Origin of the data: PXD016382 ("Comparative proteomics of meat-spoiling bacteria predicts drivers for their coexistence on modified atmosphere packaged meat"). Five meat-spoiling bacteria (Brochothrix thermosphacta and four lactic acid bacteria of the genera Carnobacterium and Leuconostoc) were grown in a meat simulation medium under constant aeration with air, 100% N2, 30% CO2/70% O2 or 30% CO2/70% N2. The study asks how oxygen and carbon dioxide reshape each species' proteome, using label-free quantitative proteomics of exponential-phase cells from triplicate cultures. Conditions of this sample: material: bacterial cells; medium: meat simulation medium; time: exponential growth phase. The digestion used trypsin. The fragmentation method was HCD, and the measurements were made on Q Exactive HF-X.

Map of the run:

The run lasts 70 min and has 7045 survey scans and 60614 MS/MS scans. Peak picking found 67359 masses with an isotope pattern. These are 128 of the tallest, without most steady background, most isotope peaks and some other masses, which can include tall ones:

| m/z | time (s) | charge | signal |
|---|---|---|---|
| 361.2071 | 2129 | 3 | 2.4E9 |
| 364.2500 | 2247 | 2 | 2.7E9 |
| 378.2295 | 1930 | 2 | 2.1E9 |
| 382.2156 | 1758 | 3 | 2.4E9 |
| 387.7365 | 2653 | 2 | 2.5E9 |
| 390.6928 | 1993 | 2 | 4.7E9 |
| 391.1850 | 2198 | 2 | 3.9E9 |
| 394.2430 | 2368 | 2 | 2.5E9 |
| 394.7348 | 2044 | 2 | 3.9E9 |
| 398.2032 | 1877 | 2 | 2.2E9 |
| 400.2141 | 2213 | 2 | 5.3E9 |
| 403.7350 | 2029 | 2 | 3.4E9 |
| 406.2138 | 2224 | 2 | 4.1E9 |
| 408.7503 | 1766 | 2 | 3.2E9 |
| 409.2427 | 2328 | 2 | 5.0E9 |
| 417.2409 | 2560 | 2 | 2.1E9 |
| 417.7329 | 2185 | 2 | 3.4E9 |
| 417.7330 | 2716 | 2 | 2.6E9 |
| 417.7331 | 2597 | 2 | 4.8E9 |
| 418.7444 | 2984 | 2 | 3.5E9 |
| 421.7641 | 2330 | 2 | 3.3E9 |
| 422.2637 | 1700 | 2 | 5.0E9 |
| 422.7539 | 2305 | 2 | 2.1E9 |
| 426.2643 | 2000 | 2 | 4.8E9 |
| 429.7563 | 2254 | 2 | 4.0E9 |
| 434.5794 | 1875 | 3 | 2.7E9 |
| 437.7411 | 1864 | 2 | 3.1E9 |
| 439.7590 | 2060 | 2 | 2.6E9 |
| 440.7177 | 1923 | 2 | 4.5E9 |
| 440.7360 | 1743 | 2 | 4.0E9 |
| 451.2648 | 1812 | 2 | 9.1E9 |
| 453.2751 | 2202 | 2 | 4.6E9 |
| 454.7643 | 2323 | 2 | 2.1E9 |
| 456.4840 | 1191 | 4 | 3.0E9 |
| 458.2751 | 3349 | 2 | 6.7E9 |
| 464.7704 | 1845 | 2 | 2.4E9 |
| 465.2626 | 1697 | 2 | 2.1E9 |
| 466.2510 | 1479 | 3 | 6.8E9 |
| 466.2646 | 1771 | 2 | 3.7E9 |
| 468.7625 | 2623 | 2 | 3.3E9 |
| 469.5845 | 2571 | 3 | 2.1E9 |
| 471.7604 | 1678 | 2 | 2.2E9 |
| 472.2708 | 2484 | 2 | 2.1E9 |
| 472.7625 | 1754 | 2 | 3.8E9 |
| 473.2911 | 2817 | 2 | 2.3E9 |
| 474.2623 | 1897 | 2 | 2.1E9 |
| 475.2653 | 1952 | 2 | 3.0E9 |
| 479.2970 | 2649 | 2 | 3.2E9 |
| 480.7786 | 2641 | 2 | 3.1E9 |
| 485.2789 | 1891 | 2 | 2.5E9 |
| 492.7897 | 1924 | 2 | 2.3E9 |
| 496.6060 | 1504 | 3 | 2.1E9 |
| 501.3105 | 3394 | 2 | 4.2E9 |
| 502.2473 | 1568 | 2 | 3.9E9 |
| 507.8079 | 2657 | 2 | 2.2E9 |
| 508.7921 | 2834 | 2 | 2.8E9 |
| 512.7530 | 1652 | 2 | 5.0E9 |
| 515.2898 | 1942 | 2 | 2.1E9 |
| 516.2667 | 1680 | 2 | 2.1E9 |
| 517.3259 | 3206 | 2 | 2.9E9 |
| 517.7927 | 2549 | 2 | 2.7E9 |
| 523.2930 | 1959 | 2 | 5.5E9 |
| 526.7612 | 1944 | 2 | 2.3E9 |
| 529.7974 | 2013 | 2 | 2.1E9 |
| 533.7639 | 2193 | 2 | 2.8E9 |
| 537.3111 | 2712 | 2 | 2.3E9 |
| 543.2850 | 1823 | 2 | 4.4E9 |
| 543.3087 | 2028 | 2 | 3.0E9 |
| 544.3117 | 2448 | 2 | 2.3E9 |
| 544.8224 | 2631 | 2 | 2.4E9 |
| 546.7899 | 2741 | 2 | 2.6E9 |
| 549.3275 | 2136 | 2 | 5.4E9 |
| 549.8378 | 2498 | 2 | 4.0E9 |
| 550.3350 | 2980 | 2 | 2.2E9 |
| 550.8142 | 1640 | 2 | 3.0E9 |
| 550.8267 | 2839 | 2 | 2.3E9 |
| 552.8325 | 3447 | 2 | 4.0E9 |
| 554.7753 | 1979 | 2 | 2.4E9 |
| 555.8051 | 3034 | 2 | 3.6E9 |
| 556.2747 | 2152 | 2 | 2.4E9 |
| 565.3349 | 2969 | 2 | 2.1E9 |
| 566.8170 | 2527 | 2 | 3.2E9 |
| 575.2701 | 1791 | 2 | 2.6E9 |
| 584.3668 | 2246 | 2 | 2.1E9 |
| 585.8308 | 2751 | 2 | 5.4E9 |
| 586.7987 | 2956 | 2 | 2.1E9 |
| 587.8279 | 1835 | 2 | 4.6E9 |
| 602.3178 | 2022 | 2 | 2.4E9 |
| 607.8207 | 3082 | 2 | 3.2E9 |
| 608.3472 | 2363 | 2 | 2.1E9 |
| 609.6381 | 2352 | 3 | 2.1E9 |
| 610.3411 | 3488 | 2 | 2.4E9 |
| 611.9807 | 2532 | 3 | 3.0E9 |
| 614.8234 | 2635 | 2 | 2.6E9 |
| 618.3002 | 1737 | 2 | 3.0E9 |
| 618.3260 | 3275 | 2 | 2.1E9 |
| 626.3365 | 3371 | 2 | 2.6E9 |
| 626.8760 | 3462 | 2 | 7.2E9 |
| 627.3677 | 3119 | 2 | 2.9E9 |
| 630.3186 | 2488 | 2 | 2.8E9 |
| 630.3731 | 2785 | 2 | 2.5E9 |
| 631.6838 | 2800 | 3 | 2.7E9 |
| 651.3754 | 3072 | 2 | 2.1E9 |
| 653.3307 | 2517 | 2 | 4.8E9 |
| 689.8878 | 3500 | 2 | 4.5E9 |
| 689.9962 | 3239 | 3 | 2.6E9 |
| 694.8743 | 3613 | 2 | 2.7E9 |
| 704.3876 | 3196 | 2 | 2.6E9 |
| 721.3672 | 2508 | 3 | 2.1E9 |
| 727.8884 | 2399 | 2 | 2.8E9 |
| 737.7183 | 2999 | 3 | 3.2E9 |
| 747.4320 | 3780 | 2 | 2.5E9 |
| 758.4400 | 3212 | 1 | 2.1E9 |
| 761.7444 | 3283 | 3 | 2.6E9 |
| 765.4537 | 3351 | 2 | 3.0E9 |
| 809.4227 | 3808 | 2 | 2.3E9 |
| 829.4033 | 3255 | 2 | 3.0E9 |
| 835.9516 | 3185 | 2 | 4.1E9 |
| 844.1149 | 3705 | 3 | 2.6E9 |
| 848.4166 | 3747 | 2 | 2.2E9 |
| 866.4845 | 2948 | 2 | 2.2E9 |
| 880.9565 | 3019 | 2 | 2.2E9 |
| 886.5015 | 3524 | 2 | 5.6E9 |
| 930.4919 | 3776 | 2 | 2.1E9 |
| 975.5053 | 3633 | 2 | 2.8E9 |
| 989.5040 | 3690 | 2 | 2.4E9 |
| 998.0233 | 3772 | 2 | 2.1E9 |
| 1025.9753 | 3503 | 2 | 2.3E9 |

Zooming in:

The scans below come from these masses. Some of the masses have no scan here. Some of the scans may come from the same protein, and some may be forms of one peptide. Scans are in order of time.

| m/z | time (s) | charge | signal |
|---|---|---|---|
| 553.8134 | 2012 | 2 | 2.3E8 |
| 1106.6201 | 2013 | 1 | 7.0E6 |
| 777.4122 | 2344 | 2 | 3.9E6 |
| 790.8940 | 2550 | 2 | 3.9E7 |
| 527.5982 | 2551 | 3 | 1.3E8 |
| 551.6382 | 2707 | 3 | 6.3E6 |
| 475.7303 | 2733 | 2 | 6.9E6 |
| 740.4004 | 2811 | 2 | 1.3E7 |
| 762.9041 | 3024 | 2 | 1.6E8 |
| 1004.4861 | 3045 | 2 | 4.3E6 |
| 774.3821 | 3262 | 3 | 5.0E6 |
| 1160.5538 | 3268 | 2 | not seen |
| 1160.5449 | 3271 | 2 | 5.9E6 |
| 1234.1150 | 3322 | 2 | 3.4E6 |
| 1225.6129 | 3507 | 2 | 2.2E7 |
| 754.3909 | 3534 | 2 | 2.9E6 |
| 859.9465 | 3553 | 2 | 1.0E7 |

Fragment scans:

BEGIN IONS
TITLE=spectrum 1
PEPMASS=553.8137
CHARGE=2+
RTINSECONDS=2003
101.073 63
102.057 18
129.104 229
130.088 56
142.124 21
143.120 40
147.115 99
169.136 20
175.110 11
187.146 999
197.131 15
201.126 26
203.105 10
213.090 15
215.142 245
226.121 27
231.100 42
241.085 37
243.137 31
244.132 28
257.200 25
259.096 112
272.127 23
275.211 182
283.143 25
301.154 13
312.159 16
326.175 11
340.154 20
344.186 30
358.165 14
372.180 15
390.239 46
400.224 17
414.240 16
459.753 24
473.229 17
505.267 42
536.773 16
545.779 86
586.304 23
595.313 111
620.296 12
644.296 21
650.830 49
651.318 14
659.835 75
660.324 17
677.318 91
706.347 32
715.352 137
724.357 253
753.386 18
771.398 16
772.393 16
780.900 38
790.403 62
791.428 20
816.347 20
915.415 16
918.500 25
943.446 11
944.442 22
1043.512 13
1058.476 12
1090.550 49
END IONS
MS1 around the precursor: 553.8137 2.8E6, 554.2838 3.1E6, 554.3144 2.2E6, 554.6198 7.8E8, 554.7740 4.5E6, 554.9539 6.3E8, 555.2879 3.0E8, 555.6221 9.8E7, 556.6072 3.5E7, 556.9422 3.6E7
Putative peptide: TTISGIAQTSK - 0.90
Source protein: Aminopeptidase (KIJ12_03465, A0A9Q3SUZ0)
Labelled peaks: 129.10 y1-H2O, 130.09 y1-NH3, 147.12 y1, 175.11 a2, 203.11 b2, 344.19 y7-NH3(2+), 791.43 y8

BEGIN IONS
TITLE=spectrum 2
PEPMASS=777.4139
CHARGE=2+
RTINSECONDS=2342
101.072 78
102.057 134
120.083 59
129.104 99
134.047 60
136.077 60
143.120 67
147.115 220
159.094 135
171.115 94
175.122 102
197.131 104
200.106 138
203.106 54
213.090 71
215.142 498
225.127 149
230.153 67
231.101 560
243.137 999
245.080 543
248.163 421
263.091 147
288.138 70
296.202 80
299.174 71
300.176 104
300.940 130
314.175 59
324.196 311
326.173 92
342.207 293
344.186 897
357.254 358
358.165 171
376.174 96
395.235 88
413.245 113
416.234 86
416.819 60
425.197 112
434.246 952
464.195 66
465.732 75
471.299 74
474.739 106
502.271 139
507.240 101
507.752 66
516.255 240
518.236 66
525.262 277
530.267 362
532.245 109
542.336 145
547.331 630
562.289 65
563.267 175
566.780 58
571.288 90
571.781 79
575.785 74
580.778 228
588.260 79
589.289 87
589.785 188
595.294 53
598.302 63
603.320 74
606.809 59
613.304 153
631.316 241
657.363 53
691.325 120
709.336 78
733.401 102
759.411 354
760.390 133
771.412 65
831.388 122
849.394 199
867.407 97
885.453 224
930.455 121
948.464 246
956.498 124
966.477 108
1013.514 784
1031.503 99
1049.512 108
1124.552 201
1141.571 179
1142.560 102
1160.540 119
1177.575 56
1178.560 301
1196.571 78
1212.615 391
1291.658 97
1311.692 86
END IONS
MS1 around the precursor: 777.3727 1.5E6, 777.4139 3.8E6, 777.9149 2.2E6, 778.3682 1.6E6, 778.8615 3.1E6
Putative peptide: ELVAQGANNDANPLK - 0.99
Source protein: Aminopyrimidine aminohydrolase (tenA, A0A9Q3SU66)
Labelled peaks: 101.07 imm. Q, 102.06 a1, 129.10 y1-H2O, 147.12 y1, 215.14 a2, 225.13 b2-H2O, 243.14 b2, 299.17 int(VAQ), 324.20 b3-H2O, 342.21 b3, 357.25 y3, 395.24 b4-H2O, 413.25 b4, 471.30 y4, 542.34 y5, 562.29 y11-H2O(2+), 571.29 y11(2+), 598.30 y12-NH3(2+), 606.81 y12(2+), 657.36 y6, 771.41 y7, 885.45 y8, 956.50 y9, 1013.51 y10, 1124.55 y11-NH3, 1141.57 y11, 1212.62 y12, 1311.69 y13

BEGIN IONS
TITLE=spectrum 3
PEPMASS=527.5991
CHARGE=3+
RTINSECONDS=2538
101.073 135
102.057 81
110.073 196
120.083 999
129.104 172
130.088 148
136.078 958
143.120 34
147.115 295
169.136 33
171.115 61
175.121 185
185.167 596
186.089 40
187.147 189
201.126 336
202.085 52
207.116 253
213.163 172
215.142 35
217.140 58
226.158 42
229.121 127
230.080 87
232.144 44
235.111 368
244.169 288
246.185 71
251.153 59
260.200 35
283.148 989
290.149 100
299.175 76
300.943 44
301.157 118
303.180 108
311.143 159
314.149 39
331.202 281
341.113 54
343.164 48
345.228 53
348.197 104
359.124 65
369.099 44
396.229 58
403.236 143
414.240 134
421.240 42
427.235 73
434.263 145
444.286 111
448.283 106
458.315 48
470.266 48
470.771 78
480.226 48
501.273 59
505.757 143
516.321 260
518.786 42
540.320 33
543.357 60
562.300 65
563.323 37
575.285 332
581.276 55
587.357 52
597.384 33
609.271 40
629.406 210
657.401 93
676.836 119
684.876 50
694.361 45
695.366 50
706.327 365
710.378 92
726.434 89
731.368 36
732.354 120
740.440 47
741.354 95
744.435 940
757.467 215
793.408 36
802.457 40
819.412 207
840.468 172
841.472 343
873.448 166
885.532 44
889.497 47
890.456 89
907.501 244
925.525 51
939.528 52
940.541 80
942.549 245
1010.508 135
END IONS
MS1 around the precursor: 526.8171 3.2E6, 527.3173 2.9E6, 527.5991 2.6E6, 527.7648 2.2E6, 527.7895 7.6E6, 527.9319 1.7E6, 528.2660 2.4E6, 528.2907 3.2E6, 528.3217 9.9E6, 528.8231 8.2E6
Putative peptide: VENDIHYFDTTVK - 0.99
Source protein: Aminopeptidase (KIJ12_03465, A0A9Q3SUZ0)
Labelled peaks: 102.06 imm. E, 110.07 imm. H, 120.08 imm. F, 129.10 y1-H2O, 130.09 y1-NH3, 136.08 imm. Y, 147.12 y1, 201.13 a2, 229.12 b2, 246.19 y2, 341.11 int(END-H2O), 343.16 b3, 359.12 int(END), 448.28 y4, 480.23 int(NDIH), 505.76 y8(2+), 562.30 y9(2+), 609.27 b10-NH3(2+), 676.84 y11(2+), 710.38 y6, 732.35 y12-H2O(2+), 741.35 y12(2+), 873.45 y7, 1010.51 y8

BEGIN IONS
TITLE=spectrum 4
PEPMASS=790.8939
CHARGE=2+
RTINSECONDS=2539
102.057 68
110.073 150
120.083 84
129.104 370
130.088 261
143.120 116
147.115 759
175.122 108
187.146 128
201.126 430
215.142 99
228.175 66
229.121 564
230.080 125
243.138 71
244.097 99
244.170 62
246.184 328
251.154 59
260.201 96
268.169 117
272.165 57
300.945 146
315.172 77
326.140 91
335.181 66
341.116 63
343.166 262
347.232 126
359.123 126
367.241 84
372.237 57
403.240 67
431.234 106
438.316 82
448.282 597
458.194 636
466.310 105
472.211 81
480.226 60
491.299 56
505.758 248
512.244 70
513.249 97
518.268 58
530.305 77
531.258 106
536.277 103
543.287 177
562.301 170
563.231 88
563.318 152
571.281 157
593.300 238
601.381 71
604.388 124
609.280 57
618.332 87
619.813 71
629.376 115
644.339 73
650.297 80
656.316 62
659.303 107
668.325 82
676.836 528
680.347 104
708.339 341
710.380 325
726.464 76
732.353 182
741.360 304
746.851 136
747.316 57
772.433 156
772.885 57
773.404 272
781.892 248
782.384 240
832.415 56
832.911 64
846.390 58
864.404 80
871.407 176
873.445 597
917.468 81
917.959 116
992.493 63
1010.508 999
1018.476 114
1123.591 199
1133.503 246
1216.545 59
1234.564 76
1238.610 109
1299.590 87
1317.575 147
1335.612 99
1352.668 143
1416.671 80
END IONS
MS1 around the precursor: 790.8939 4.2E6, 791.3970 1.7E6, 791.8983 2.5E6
Same neutral mass as scan 3, at another charge and at about the same time. The peaks in common include that scan's y4, y6, y7, y8, y8(2+), y9(2+), y11(2+) and y12(2+).
Putative peptide: VENDIHYFDTTVK - 0.99
Source protein: Aminopeptidase (KIJ12_03465, A0A9Q3SUZ0)
Labelled peaks: 102.06 imm. E, 110.07 imm. H, 120.08 imm. F, 129.10 y1-H2O, 130.09 y1-NH3, 147.12 y1, 201.13 a2, 228.18 y2-H2O, 229.12 b2, 230.08 int(ND), 244.10 int(EN), 246.18 y2, 251.15 int(IH), 315.17 a3, 326.14 b3-NH3, 341.12 int(END-H2O), 343.17 b3, 347.23 y3, 359.12 int(END), 448.28 y4, 458.19 b4, 472.21 int(ENDI), 480.23 int(NDIH), 505.76 y8(2+), 543.29 a5, 562.30 y9(2+), 563.23 int(HYFD), 571.28 b5, 619.81 y10(2+), 659.30 b11-H2O(2+), 668.33 y11-NH3(2+), 676.84 y11(2+), 680.35 a6, 708.34 b6, 710.38 y6, 732.35 y12-H2O(2+), 741.36 y12(2+), 781.89 precursor-H2O(2+), 782.38 precursor-NH3(2+), 871.41 b7, 873.45 y7, 992.49 y8-H2O, 1010.51 y8, 1018.48 b8, 1123.59 y9, 1133.50 b9, 1216.55 b10-H2O, 1238.61 y10, 1335.61 b11, 1352.67 y11, 1416.67 b12-H2O

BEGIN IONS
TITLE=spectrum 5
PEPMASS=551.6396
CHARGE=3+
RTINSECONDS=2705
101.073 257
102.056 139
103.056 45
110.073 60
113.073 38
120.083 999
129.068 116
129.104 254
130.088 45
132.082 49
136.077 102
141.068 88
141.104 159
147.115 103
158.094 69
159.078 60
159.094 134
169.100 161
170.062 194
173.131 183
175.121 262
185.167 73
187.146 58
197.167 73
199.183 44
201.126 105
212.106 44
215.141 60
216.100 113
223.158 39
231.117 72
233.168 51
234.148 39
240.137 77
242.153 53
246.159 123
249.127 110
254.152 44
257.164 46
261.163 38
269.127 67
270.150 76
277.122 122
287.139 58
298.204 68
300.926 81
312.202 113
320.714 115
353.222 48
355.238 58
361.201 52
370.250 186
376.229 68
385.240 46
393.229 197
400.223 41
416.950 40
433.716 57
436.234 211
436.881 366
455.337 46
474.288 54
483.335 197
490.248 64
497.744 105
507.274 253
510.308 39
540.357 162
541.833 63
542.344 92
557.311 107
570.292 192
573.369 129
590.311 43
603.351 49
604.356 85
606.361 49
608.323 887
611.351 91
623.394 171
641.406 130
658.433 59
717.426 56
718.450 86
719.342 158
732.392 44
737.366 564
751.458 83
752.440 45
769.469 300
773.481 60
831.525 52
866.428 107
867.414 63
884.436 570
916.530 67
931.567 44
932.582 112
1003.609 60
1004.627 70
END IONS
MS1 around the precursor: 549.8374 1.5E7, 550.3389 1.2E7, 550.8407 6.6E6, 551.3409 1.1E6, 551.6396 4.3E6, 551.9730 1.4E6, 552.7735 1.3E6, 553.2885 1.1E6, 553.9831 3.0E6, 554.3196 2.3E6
Putative peptide: KQIIGTQFETNFAR - 0.99
Source protein: Aminopeptidase (KIJ12_03465, A0A9Q3SUZ0)
Labelled peaks: 101.07 imm. Q, 102.06 imm. E, 120.08 imm. F, 141.07 int(GT-H2O), 158.09 y1-NH3, 159.08 int(GT), 175.12 y1, 216.10 int(TN), 233.17 b4-H2O(2+), 240.14 b2-NH3, 242.15 int(QI), 246.16 y2, 249.13 int(FE-CO), 257.16 b2, 269.13 int(GTQ-H2O), 277.12 int(FE), 287.14 int(GTQ), 312.20 b6-H2O(2+), 353.22 b3-NH3, 355.24 int(QII), 370.25 b3, 376.23 b7-H2O(2+), 385.24 b7(2+), 393.23 y3, 400.22 int(IGTQ), 433.72 y7-H2O(2+), 455.34 a4, 483.34 b4, 490.25 y4-NH3, 497.74 y8-H2O(2+), 507.27 y4, 540.36 b5, 590.31 y5-H2O, 608.32 y5, 623.39 b6-H2O, 641.41 b6, 737.37 y6, 751.46 b7-H2O, 752.44 b7-NH3, 769.47 b7, 866.43 y7-H2O, 867.41 y7-NH3, 884.44 y7, 916.53 b8

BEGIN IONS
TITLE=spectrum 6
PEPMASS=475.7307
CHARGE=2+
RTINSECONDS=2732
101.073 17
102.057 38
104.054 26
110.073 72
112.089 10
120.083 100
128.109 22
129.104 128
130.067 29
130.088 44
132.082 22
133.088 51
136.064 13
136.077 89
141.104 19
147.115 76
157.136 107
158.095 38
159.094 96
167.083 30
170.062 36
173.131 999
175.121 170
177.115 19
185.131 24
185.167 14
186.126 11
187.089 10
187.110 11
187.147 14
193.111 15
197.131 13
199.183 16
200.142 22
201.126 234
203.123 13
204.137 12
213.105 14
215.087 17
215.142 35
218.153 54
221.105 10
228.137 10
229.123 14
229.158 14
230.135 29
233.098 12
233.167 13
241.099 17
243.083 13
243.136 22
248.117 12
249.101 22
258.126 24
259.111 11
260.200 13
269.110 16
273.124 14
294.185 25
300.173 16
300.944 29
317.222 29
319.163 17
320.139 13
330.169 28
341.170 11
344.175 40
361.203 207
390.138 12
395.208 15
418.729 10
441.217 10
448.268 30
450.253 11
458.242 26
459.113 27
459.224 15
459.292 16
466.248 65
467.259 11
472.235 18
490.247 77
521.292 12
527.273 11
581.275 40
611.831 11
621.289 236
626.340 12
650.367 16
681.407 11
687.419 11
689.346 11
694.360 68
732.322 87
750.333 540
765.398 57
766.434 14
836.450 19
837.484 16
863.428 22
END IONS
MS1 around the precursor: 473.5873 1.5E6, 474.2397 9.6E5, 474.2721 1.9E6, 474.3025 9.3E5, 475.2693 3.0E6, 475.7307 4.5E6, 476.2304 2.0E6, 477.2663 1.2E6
Putative peptide: SLEMEWR - 0.99
Source protein: Aminopyrimidine aminohydrolase (tenA, A0A9Q3SU66)
Labelled peaks: 102.06 imm. E, 104.05 imm. M, 112.09 imm. R-NH3, 158.10 y1-NH3, 159.09 imm. W, 173.13 a2, 175.12 y1, 201.13 b2, 215.14 int(LE-CO), 243.14 int(LE), 330.17 b3, 344.18 y2-NH3, 361.20 y2, 390.14 int(EME), 472.24 y3-H2O, 490.25 y3, 621.29 y4, 732.32 y5-H2O, 750.33 y5
Likely co-fragmented peptide: WALDAGYR (2+), giving 258.13 b2, 395.21 y3, 466.25 y4, 581.28 y5, 694.36 y6, 765.40 y7

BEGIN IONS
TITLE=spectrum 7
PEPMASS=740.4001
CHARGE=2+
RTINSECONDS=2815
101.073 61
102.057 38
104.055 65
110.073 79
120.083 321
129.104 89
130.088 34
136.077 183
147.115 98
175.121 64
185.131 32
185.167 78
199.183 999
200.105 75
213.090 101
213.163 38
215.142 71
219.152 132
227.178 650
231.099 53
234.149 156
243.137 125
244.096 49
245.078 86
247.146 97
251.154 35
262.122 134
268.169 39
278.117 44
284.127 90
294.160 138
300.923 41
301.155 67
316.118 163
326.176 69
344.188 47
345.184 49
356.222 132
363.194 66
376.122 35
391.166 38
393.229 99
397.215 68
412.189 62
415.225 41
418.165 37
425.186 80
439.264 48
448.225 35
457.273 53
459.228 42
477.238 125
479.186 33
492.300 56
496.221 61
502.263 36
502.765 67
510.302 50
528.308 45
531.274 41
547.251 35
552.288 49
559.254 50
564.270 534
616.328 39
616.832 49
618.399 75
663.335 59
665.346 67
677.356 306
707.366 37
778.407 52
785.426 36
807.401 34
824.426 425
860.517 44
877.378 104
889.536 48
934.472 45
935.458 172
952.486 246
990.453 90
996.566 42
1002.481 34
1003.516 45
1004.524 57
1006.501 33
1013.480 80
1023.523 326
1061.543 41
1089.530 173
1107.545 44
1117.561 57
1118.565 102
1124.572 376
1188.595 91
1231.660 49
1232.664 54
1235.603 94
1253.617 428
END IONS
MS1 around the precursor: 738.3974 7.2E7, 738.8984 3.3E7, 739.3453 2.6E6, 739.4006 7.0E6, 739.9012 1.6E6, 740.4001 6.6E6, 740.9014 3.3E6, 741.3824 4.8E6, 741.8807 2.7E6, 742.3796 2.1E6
Putative peptide: LLETAQFISNESK - 0.99
Source protein: Aminopyrimidine aminohydrolase (tenA, A0A9Q3SU66)
Labelled peaks: 101.07 imm. Q, 102.06 imm. E, 120.08 imm. F, 129.10 y1-H2O, 130.09 y1-NH3, 147.12 y1, 199.18 a2, 200.11 int(AQ), 213.09 int(ET-H2O), 215.14 int(LE-CO), 227.18 b2, 231.10 int(ET), 234.15 y2, 243.14 int(LE), 244.10 int(NE), 301.16 int(TAQ), 326.18 int(LET-H2O), 344.19 int(LET), 345.18 y3-H2O, 356.22 b3, 363.19 y3, 415.23 int(LETA), 418.17 int(SNES), 439.26 b4-H2O, 448.23 int(TAQF), 457.27 b4, 459.23 y4-H2O, 477.24 y4, 510.30 b5-H2O, 528.31 b5, 564.27 y5, 677.36 y6, 785.43 b7-H2O, 807.40 y7-NH3, 824.43 y7, 934.47 y8-H2O, 935.46 y8-NH3, 952.49 y8, 1006.50 y9-NH3, 1023.52 y9, 1107.55 y10-NH3, 1124.57 y10, 1235.60 y11-H2O, 1253.62 y11

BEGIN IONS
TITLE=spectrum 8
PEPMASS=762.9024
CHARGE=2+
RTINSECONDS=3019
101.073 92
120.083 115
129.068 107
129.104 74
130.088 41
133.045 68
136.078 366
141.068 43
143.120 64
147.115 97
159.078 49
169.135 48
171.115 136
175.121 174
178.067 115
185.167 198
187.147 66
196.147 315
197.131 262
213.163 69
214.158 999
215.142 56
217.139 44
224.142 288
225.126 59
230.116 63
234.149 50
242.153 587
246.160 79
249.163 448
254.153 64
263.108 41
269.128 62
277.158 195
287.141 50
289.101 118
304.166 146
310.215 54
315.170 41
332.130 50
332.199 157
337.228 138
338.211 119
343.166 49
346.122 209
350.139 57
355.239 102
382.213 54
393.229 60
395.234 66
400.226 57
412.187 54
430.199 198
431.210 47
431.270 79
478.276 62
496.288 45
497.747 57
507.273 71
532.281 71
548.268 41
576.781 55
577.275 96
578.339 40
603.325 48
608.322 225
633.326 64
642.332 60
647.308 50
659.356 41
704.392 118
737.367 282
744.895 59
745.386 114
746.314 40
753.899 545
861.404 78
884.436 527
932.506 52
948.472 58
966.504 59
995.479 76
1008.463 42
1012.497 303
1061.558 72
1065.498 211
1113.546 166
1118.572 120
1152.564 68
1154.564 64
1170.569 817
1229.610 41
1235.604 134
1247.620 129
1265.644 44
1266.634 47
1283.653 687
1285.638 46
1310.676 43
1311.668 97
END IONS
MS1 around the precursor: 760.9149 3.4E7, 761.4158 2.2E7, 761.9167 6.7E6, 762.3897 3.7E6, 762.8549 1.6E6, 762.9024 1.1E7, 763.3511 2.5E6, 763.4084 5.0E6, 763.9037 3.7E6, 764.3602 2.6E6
Relative to scan 5, this peptide measures about 128.11 Da lighter. Shared peaks include that scan's y1, y2, y3, y4, y5, y6 and y7.
Putative peptide: QIIGTQFETNFAR - 0.99
Source protein: Aminopeptidase (KIJ12_03465, A0A9Q3SUZ0)
Labelled peaks: 101.07 a1, 120.08 imm. F, 141.07 int(GT-H2O), 143.12 int(IG-CO), 159.08 int(GT), 171.12 int(IG), 175.12 y1, 214.16 a2, 224.14 b2-H2O, 225.13 b2-NH3, 230.12 int(TQ), 242.15 b2, 246.16 y2, 337.23 b3-H2O, 338.21 b3-NH3, 355.24 b3, 393.23 y3, 395.23 b4-NH3, 400.23 int(IGTQ), 496.29 b5-NH3, 497.75 y8-H2O(2+), 507.27 y4, 548.27 y9-H2O(2+), 576.78 y10-H2O(2+), 577.28 y10-NH3(2+), 608.32 y5, 633.33 y11-H2O(2+), 642.33 y11(2+), 737.37 y6, 753.90 precursor-H2O(2+), 884.44 y7, 995.48 y8-NH3, 1012.50 y8, 1113.55 y9, 1152.56 y10-H2O, 1170.57 y10, 1265.64 y11-H2O, 1266.63 y11-NH3, 1283.65 y11

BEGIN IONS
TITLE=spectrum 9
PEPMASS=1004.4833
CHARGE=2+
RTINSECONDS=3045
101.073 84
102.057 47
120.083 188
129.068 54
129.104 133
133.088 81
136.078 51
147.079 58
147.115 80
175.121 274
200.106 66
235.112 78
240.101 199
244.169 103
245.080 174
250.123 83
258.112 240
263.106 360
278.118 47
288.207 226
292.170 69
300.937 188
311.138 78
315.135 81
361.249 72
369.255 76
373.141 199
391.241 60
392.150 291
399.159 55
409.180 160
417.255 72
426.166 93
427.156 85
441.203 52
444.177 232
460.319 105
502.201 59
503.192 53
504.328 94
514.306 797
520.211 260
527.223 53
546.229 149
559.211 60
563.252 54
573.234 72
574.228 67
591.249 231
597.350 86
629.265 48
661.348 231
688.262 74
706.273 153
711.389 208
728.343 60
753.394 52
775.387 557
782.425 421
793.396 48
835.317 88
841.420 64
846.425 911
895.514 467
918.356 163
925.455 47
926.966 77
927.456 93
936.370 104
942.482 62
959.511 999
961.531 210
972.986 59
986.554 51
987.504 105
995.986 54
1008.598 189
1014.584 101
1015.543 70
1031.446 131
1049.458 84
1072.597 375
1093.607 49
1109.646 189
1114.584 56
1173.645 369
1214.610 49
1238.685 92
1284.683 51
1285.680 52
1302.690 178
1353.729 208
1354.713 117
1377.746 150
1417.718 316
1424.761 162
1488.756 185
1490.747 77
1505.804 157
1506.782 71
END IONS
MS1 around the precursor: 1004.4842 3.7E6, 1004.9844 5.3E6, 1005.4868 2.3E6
Putative peptide: FDEQADETILANM[Oxidation]PELR - 0.99
Source protein: Aminopeptidase (KIJ12_03465, A0A9Q3SUZ0)
Labelled peaks: 101.07 imm. Q, 102.06 imm. E, 120.08 imm. F, 175.12 y1, 200.11 int(QA), 235.11 a2, 240.10 int(EQ-H2O), 245.08 int(DE), 258.11 int(EQ), 263.11 b2, 288.21 y2, 315.14 int(QAD), 373.14 int(DEQ), 392.15 b3, 417.26 y3, 444.18 int(DEQA), 502.20 b4-H2O, 514.31 y4, 520.21 b4, 563.25 a5, 573.23 b5-H2O, 574.23 b5-NH3, 591.25 b5, 661.35 y5, 688.26 b6-H2O, 706.27 b6, 711.39 y6-CH4SO, 775.39 y6, 782.43 y7-CH4SO, 835.32 b7, 846.43 y7, 895.51 y8-CH4SO, 918.36 b8-H2O, 936.37 b8, 942.48 y8-NH3, 959.51 y8, 1008.60 y9-CH4SO, 1031.45 b9-H2O, 1049.46 b9, 1072.60 y9, 1109.65 y10-CH4SO, 1173.65 y10, 1238.69 y11-CH4SO, 1284.68 y11-H2O, 1285.68 y11-H2O 13C, 1302.69 y11, 1417.72 y12, 1424.76 y13-CH4SO, 1488.76 y13

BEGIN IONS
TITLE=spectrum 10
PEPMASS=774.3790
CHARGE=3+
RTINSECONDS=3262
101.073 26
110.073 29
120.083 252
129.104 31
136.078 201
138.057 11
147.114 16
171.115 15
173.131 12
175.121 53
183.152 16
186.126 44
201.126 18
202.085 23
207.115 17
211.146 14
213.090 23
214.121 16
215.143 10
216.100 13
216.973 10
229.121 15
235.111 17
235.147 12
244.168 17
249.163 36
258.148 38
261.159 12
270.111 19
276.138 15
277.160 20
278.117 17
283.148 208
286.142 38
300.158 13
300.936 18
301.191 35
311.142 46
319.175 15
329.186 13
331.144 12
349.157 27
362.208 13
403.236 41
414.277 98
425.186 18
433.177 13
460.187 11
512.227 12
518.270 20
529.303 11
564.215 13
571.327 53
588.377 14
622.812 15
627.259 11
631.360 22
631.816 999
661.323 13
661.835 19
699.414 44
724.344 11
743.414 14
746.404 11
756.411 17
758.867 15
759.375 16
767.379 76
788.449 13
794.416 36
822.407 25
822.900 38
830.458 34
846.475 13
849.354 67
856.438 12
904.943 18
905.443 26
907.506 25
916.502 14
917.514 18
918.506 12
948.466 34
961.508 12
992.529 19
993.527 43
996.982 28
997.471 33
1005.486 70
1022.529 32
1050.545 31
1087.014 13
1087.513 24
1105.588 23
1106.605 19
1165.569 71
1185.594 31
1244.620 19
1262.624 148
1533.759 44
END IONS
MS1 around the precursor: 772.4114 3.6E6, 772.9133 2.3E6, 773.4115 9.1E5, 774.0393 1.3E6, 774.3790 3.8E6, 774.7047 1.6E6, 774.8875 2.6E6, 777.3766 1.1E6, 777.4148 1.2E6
Putative peptide: FYNSFQPNHYDIYLDIDR picked at isotope +1 - 0.90
Source protein: Aminopeptidase (KIJ12_03465, A0A9Q3SUZ0)
Labelled peaks: 101.07 imm. Q, 110.07 imm. H, 120.08 imm. F, 136.08 imm. Y, 175.12 y1, 283.15 a2, 311.14 b2, 331.14 int(NSF-H2O), 349.16 int(NSF), 403.24 y3, 425.19 b3, 512.23 b4, 518.27 y4, 627.26 int(PNHYD), 631.36 y5, 661.84 y10(2+), 758.87 y12-NH3(2+), 759.38 y12-NH3(2+) 13C, 767.38 y12(2+), 794.42 y6, 822.41 y13-H2O(2+), 822.90 y13-NH3(2+), 904.94 y14(2+), 905.44 y14(2+) 13C, 907.51 y7, 948.47 y15(2+), 996.98 y16-NH3(2+), 1005.49 y16(2+), 1022.53 y8, 1087.01 y17(2+), 1087.51 y17(2+) 13C, 1185.59 y9, 1533.76 y12

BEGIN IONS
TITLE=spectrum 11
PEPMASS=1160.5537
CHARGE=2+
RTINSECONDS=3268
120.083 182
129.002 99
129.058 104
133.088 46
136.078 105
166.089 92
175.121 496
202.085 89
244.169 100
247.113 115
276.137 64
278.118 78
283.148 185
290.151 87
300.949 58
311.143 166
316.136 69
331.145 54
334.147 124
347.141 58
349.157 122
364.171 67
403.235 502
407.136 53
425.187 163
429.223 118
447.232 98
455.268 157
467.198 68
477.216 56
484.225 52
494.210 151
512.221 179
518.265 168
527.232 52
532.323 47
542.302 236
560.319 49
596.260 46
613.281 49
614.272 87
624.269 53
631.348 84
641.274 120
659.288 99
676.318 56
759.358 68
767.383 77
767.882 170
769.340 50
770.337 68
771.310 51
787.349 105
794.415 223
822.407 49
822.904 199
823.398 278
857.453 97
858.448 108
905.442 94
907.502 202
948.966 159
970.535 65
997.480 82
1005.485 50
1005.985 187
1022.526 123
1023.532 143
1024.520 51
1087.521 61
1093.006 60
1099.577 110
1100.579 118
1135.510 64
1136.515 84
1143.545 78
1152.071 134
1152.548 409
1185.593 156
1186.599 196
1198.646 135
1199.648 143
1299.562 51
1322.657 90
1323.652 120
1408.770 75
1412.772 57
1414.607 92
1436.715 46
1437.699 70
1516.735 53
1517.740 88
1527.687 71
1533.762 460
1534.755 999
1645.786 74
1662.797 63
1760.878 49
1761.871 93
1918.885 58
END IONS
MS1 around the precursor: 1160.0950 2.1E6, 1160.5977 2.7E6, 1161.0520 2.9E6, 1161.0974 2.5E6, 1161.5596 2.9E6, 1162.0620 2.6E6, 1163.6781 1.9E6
Putative peptide: FYNSFQPNHYDIYLDIDR - 0.99
Source protein: Aminopeptidase (KIJ12_03465, A0A9Q3SUZ0)
Labelled peaks: 120.08 imm. F, 136.08 imm. Y, 175.12 y1, 283.15 a2, 290.15 y2, 311.14 b2, 331.15 int(NSF-H2O), 349.16 int(NSF), 403.24 y3, 425.19 b3, 477.22 int(NSFQ), 484.23 a4, 494.21 b4-H2O, 512.22 b4, 518.27 y4, 631.35 y5, 659.29 b5, 759.36 a6, 767.38 y12(2+), 769.34 b6-H2O, 787.35 b6, 794.42 y6, 822.41 y13-H2O(2+), 822.90 y13-NH3(2+), 907.50 y7, 1005.49 y16(2+), 1022.53 y8, 1023.53 y8 13C, 1135.51 b9, 1136.52 b9 13C, 1185.59 y9, 1186.60 y9 13C, 1322.66 y10, 1323.65 y10 13C, 1516.74 y12-NH3, 1517.74 y12-NH3 13C, 1533.76 y12
Likely co-fragmented peptide: VM[Oxidation]SLLSDM[Oxidation]NVVELSEVSPNPK (2+), giving 244.17 y2, 247.11 b2, 334.15 b3, 447.23 b4, 455.27 y4, 542.30 y5, 560.32 b5, 857.45 y8, 970.54 y9, 1099.58 y10, 1198.65 y11

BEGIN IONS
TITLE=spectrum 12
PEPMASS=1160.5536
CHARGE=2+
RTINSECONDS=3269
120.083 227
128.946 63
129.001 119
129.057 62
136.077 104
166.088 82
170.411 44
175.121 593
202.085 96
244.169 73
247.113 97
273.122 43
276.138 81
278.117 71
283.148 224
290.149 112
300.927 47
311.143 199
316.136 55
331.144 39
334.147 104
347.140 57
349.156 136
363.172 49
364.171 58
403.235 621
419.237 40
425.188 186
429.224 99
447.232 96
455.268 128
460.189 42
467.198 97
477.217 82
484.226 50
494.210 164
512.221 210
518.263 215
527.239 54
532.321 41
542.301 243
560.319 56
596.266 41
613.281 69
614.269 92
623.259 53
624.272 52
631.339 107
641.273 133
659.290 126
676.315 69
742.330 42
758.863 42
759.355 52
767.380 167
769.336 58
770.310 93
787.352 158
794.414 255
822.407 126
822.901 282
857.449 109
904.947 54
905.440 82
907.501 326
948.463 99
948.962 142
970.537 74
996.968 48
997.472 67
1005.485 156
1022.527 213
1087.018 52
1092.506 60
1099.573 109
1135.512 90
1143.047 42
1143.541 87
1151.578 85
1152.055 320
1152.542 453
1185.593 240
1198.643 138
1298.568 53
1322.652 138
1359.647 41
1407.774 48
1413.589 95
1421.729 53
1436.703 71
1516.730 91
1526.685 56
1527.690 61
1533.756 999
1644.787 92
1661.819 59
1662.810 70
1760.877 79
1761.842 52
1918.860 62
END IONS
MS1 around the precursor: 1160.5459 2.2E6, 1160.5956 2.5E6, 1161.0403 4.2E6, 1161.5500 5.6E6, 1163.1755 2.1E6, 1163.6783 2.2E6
The same precursor as scan 11 and at about the same time. Shared peaks include scan 11's y6, y7, y8, y9, y10, y12, y12(2+) and y16(2+).
Putative peptide: FYNSFQPNHYDIYLDIDR - 0.99
Source protein: Aminopeptidase (KIJ12_03465, A0A9Q3SUZ0)
Labelled peaks: 120.08 imm. F, 136.08 imm. Y, 175.12 y1, 202.09 int(NS), 273.12 y2-NH3, 276.14 int(FQ), 278.12 int(YN), 283.15 a2, 290.15 y2, 311.14 b2, 331.14 int(NSF-H2O), 349.16 int(NSF), 363.17 int(SFQ), 403.24 y3, 425.19 b3, 477.22 int(NSFQ), 484.23 a4, 494.21 b4-H2O, 512.22 b4, 518.26 y4, 659.29 b5, 758.86 y12-NH3(2+), 759.36 a6, 767.38 y12(2+), 769.34 b6-H2O, 787.35 b6, 794.41 y6, 822.41 y13-H2O(2+), 822.90 y13-NH3(2+), 904.95 y14(2+), 907.50 y7, 948.46 y15(2+), 948.96 y15(2+) 13C, 996.97 y16-NH3(2+), 997.47 y16-NH3(2+) 13C, 1005.49 y16(2+), 1022.53 y8, 1087.02 y17(2+), 1135.51 b9, 1185.59 y9, 1298.57 b10, 1322.65 y10, 1436.70 y11, 1516.73 y12-NH3, 1526.69 b12, 1527.69 b12 13C, 1533.76 y12, 1644.79 y13-NH3, 1661.82 y13, 1662.81 y13 13C
Likely co-fragmented peptide: VM[Oxidation]SLLSDM[Oxidation]NVVELSEVSPNPK (2+), giving 244.17 y2, 247.11 b2, 334.15 b3, 447.23 b4, 455.27 y4, 542.30 y5, 560.32 b5, 857.45 y8, 970.54 y9, 1099.57 y10, 1198.64 y11

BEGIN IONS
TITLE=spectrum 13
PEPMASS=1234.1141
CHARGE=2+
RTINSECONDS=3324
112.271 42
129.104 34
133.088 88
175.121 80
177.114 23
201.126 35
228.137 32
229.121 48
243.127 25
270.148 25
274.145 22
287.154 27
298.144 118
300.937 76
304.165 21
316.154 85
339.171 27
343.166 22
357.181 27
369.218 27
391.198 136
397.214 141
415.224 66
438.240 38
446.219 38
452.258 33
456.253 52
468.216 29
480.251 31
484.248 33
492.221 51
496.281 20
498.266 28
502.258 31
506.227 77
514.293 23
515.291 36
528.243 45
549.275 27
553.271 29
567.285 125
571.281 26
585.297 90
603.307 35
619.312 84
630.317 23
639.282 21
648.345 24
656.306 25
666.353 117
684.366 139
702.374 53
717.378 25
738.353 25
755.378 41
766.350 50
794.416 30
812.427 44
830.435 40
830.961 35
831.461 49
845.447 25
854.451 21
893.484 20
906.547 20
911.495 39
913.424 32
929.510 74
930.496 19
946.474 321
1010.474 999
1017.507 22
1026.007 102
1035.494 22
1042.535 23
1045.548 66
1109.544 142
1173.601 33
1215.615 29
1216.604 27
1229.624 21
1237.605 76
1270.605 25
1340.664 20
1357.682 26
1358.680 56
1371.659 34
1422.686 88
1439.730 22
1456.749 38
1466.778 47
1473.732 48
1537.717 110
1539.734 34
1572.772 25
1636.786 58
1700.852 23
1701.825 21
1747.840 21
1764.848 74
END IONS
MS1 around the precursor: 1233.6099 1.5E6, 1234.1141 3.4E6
Putative peptide: DLSVSTVQVDGQQVPFM[Oxidation]LDSER picked at isotope +1 - 0.99
Source protein: Aminopeptidase (KIJ12_03465, A0A9Q3SUZ0)
Labelled peaks: 175.12 y1, 201.13 a2, 228.14 int(VQ), 229.12 b2, 274.15 int(SVS), 298.14 b3-H2O, 304.17 y2, 316.15 b3, 343.17 int(QVD), 391.20 y3, 397.21 b4-H2O, 415.22 b4, 484.25 b5-H2O, 502.26 b5, 506.23 y4, 585.30 b6-H2O, 603.31 b6, 619.31 y5, 684.37 b7-H2O, 702.37 b7, 766.35 y6, 812.43 b8-H2O, 830.44 b8, 911.50 b9-H2O, 913.42 y7, 929.51 b9, 946.47 y8-CH4SO, 1010.47 y8, 1045.55 y9-CH4SO, 1109.54 y9, 1173.60 y10-CH4SO, 1229.62 b12, 1237.61 y10, 1357.68 b13, 1358.68 y12-CH4SO, 1422.69 y12, 1439.73 b14-NH3, 1456.75 b14, 1537.72 y13, 1636.79 y14, 1700.85 y15-CH4SO, 1764.85 y15

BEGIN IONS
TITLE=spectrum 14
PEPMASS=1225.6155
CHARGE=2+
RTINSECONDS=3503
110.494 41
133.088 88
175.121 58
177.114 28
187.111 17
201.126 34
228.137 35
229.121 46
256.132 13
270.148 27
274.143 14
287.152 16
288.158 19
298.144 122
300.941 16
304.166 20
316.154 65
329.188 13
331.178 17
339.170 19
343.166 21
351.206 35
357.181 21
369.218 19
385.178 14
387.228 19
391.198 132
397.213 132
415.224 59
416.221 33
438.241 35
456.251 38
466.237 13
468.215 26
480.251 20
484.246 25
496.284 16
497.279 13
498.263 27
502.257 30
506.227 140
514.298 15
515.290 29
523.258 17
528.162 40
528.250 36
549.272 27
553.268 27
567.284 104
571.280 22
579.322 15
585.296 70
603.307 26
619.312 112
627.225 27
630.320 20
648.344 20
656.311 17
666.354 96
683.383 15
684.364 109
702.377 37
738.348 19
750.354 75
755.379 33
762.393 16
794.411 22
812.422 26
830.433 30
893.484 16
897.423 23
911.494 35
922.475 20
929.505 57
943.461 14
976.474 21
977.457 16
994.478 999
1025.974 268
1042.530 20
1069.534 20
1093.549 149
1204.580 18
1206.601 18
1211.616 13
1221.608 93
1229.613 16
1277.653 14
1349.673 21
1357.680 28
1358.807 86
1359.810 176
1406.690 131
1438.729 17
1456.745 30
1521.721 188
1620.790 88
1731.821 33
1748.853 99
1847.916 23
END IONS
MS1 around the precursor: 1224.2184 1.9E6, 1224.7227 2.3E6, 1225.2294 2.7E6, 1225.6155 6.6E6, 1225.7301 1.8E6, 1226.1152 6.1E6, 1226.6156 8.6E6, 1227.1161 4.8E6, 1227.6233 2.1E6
Putative peptide: DLSVSTVQVDGQQVPFMLDSER - 0.99
Source protein: Aminopeptidase (KIJ12_03465, A0A9Q3SUZ0)
Labelled peaks: 175.12 y1, 187.11 int(SV), 201.13 a2, 228.14 int(VQ), 229.12 b2, 256.13 int(SVS-H2O), 274.14 int(SVS), 288.16 a3, 298.14 b3-H2O, 304.17 y2, 316.15 b3, 329.19 int(TVQ), 343.17 int(QVD), 387.23 a4, 391.20 y3, 397.21 b4-H2O, 415.22 b4, 416.22 int(STVQ), 484.25 b5-H2O, 502.26 b5, 506.23 y4, 585.30 b6-H2O, 603.31 b6, 619.31 y5, 684.36 b7-H2O, 702.38 b7, 750.35 y6, 812.42 b8-H2O, 830.43 b8, 897.42 y7, 911.49 b9-H2O, 929.51 b9, 976.47 y8-H2O, 977.46 y8-NH3, 994.48 y8, 1093.55 y9, 1204.58 y10-NH3, 1211.62 b12-H2O, 1221.61 y10, 1229.61 b12, 1349.67 y11, 1357.68 b13, 1406.69 y12, 1438.73 b14-H2O, 1456.75 b14, 1521.72 y13, 1620.79 y14, 1731.82 y15-NH3, 1748.85 y15, 1847.92 y16

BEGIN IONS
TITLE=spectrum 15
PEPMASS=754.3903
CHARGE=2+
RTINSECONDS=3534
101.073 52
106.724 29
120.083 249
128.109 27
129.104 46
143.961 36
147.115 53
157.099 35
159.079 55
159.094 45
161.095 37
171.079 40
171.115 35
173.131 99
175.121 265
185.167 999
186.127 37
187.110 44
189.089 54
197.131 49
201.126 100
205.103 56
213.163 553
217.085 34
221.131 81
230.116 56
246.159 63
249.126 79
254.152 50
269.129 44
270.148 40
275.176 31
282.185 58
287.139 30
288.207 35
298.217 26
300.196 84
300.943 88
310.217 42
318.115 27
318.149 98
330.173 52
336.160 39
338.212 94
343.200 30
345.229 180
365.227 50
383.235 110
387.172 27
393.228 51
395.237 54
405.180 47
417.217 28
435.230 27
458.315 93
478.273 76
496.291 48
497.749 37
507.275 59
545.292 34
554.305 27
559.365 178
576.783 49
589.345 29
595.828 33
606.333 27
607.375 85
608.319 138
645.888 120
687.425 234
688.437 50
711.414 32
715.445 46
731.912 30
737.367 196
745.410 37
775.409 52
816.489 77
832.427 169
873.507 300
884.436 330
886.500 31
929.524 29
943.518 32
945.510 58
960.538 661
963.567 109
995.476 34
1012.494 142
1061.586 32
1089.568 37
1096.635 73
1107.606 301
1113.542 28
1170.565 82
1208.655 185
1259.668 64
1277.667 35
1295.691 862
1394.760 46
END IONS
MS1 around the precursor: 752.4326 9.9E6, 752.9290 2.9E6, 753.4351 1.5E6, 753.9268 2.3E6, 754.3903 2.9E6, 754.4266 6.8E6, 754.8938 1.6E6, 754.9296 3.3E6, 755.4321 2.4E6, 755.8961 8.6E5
Against scan 8, this peptide measures about 17.02 Da lighter. The peaks in common include scan 8's y3, y4, y5, y6, y7, y8, y9 and y10. Shifted by that mass: scan 8's b3 to 338.21.
Putative peptide: [Gln->pyro-Glu]-QIIGTQFETNFAR - 0.99
Source protein: Aminopeptidase (KIJ12_03465, A0A9Q3SUZ0)
Labelled peaks: 101.07 imm. Q, 120.08 imm. F, 175.12 y1, 197.13 a2, 246.16 y2, 269.13 int(GTQ-H2O), 287.14 int(GTQ), 310.22 a3, 338.21 b3, 387.17 int(QFE-H2O), 393.23 y3, 395.24 b4, 405.18 int(QFE), 478.27 b5-H2O, 497.75 y8-H2O(2+), 507.28 y4, 576.78 y10-H2O(2+), 606.33 b6-H2O, 608.32 y5, 737.37 y6, 884.44 y7, 995.48 y8-NH3, 1012.49 y8, 1113.54 y9, 1170.57 y10

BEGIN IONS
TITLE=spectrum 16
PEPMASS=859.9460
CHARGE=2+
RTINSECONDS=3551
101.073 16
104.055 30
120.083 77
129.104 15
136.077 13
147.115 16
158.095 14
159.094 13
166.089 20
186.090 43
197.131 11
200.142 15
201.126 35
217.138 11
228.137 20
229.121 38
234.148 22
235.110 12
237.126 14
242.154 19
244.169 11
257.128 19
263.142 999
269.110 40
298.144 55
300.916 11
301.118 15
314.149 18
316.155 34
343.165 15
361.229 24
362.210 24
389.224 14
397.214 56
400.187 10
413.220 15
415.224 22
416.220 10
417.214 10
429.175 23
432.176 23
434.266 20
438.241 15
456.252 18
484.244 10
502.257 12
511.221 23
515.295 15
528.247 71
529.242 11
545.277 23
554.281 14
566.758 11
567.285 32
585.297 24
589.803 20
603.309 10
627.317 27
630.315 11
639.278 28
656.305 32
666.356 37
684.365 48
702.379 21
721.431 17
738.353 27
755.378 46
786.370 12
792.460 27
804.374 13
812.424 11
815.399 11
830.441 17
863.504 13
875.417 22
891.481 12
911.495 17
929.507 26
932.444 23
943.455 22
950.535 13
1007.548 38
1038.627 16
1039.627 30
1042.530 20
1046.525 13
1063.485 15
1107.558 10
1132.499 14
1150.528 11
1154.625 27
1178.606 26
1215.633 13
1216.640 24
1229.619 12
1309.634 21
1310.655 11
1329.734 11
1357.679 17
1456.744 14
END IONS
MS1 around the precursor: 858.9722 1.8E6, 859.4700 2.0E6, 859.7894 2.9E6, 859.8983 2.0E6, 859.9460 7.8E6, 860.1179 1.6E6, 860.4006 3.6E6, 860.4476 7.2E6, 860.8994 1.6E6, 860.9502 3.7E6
Compared with scan 14, this peptide measures about 731.34 Da lighter. Shared peaks include that scan's b5, b6, b7, b8, b9, b12, b13 and b14. Moved by the same mass: scan 14's y7 to 166.09 (y1 here), y8 to 263.14 (y2 here), y9 to 362.21 (y3 here).
Putative peptide: DLSVSTVQVDGQQVPF - 0.99
Source protein: Aminopeptidase (KIJ12_03465, A0A9Q3SUZ0)
Labelled peaks: 101.07 imm. Q, 120.08 imm. F, 158.10 int(GQ-CO), 166.09 y1, 186.09 int(GQ), 197.13 int(VP), 200.14 int(VQ-CO), 201.13 a2, 228.14 int(VQ), 229.12 b2, 257.13 int(QQ), 263.14 y2, 298.14 b3-H2O, 301.12 int(DGQ), 314.15 int(GQQ), 316.16 b3, 343.17 int(QVD), 362.21 y3, 397.21 b4-H2O, 400.19 int(QVDG), 413.22 int(GQQV), 415.22 b4, 416.22 int(STVQ), 484.24 b5-H2O, 502.26 b5, 585.30 b6-H2O, 603.31 b6, 684.37 b7-H2O, 702.38 b7, 812.42 b8-H2O, 830.44 b8, 911.50 b9-H2O, 929.51 b9, 1229.62 b12, 1357.68 b13, 1456.74 b14

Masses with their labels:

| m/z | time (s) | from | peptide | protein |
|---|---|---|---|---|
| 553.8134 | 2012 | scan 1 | TTISGIAQTSK | Aminopeptidase (A0A9Q3SUZ0) |
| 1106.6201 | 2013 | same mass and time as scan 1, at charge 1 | TTISGIAQTSK | Aminopeptidase (A0A9Q3SUZ0) |
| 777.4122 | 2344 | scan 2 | ELVAQGANNDANPLK | tenA |
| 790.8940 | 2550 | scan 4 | VENDIHYFDTTVK | Aminopeptidase (A0A9Q3SUZ0) |
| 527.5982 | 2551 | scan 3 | VENDIHYFDTTVK | Aminopeptidase (A0A9Q3SUZ0) |
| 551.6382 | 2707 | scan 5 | KQIIGTQFETNFAR | Aminopeptidase (A0A9Q3SUZ0) |
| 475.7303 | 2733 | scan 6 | SLEMEWR | tenA |
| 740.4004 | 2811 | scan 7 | LLETAQFISNESK | tenA |
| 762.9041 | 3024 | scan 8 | QIIGTQFETNFAR | Aminopeptidase (A0A9Q3SUZ0) |
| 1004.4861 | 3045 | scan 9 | FDEQADETILANM[Oxidation]PELR | Aminopeptidase (A0A9Q3SUZ0) |
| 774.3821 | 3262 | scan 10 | FYNSFQPNHYDIYLDIDR picked at isotope +1 | Aminopeptidase (A0A9Q3SUZ0) |
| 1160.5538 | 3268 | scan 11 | FYNSFQPNHYDIYLDIDR | Aminopeptidase (A0A9Q3SUZ0) |
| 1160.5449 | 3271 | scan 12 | FYNSFQPNHYDIYLDIDR | Aminopeptidase (A0A9Q3SUZ0) |
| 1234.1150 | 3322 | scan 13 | DLSVSTVQVDGQQVPFM[Oxidation]LDSER picked at isotope +1 | Aminopeptidase (A0A9Q3SUZ0) |
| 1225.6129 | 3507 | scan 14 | DLSVSTVQVDGQQVPFMLDSER | Aminopeptidase (A0A9Q3SUZ0) |
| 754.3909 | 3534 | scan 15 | [Gln->pyro-Glu]-QIIGTQFETNFAR | Aminopeptidase (A0A9Q3SUZ0) |
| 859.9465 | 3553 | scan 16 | DLSVSTVQVDGQQVPF | Aminopeptidase (A0A9Q3SUZ0) |

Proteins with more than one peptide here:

- Scans 1, 3, 4, 5, 8, 9, 10, 11, 12, 13, 14, 15 and 16: 8 peptides of Aminopeptidase (KIJ12_03465, A0A9Q3SUZ0). These scans cover residues 7-24, 33-43, 50-71, 113-126 and 147-176 of its 843 residues.
- Scans 2, 6 and 7: 3 peptides of Aminopyrimidine aminohydrolase (tenA, A0A9Q3SU66). These scans cover residues 71-83, 141-155 and 201-207 of its 222 residues.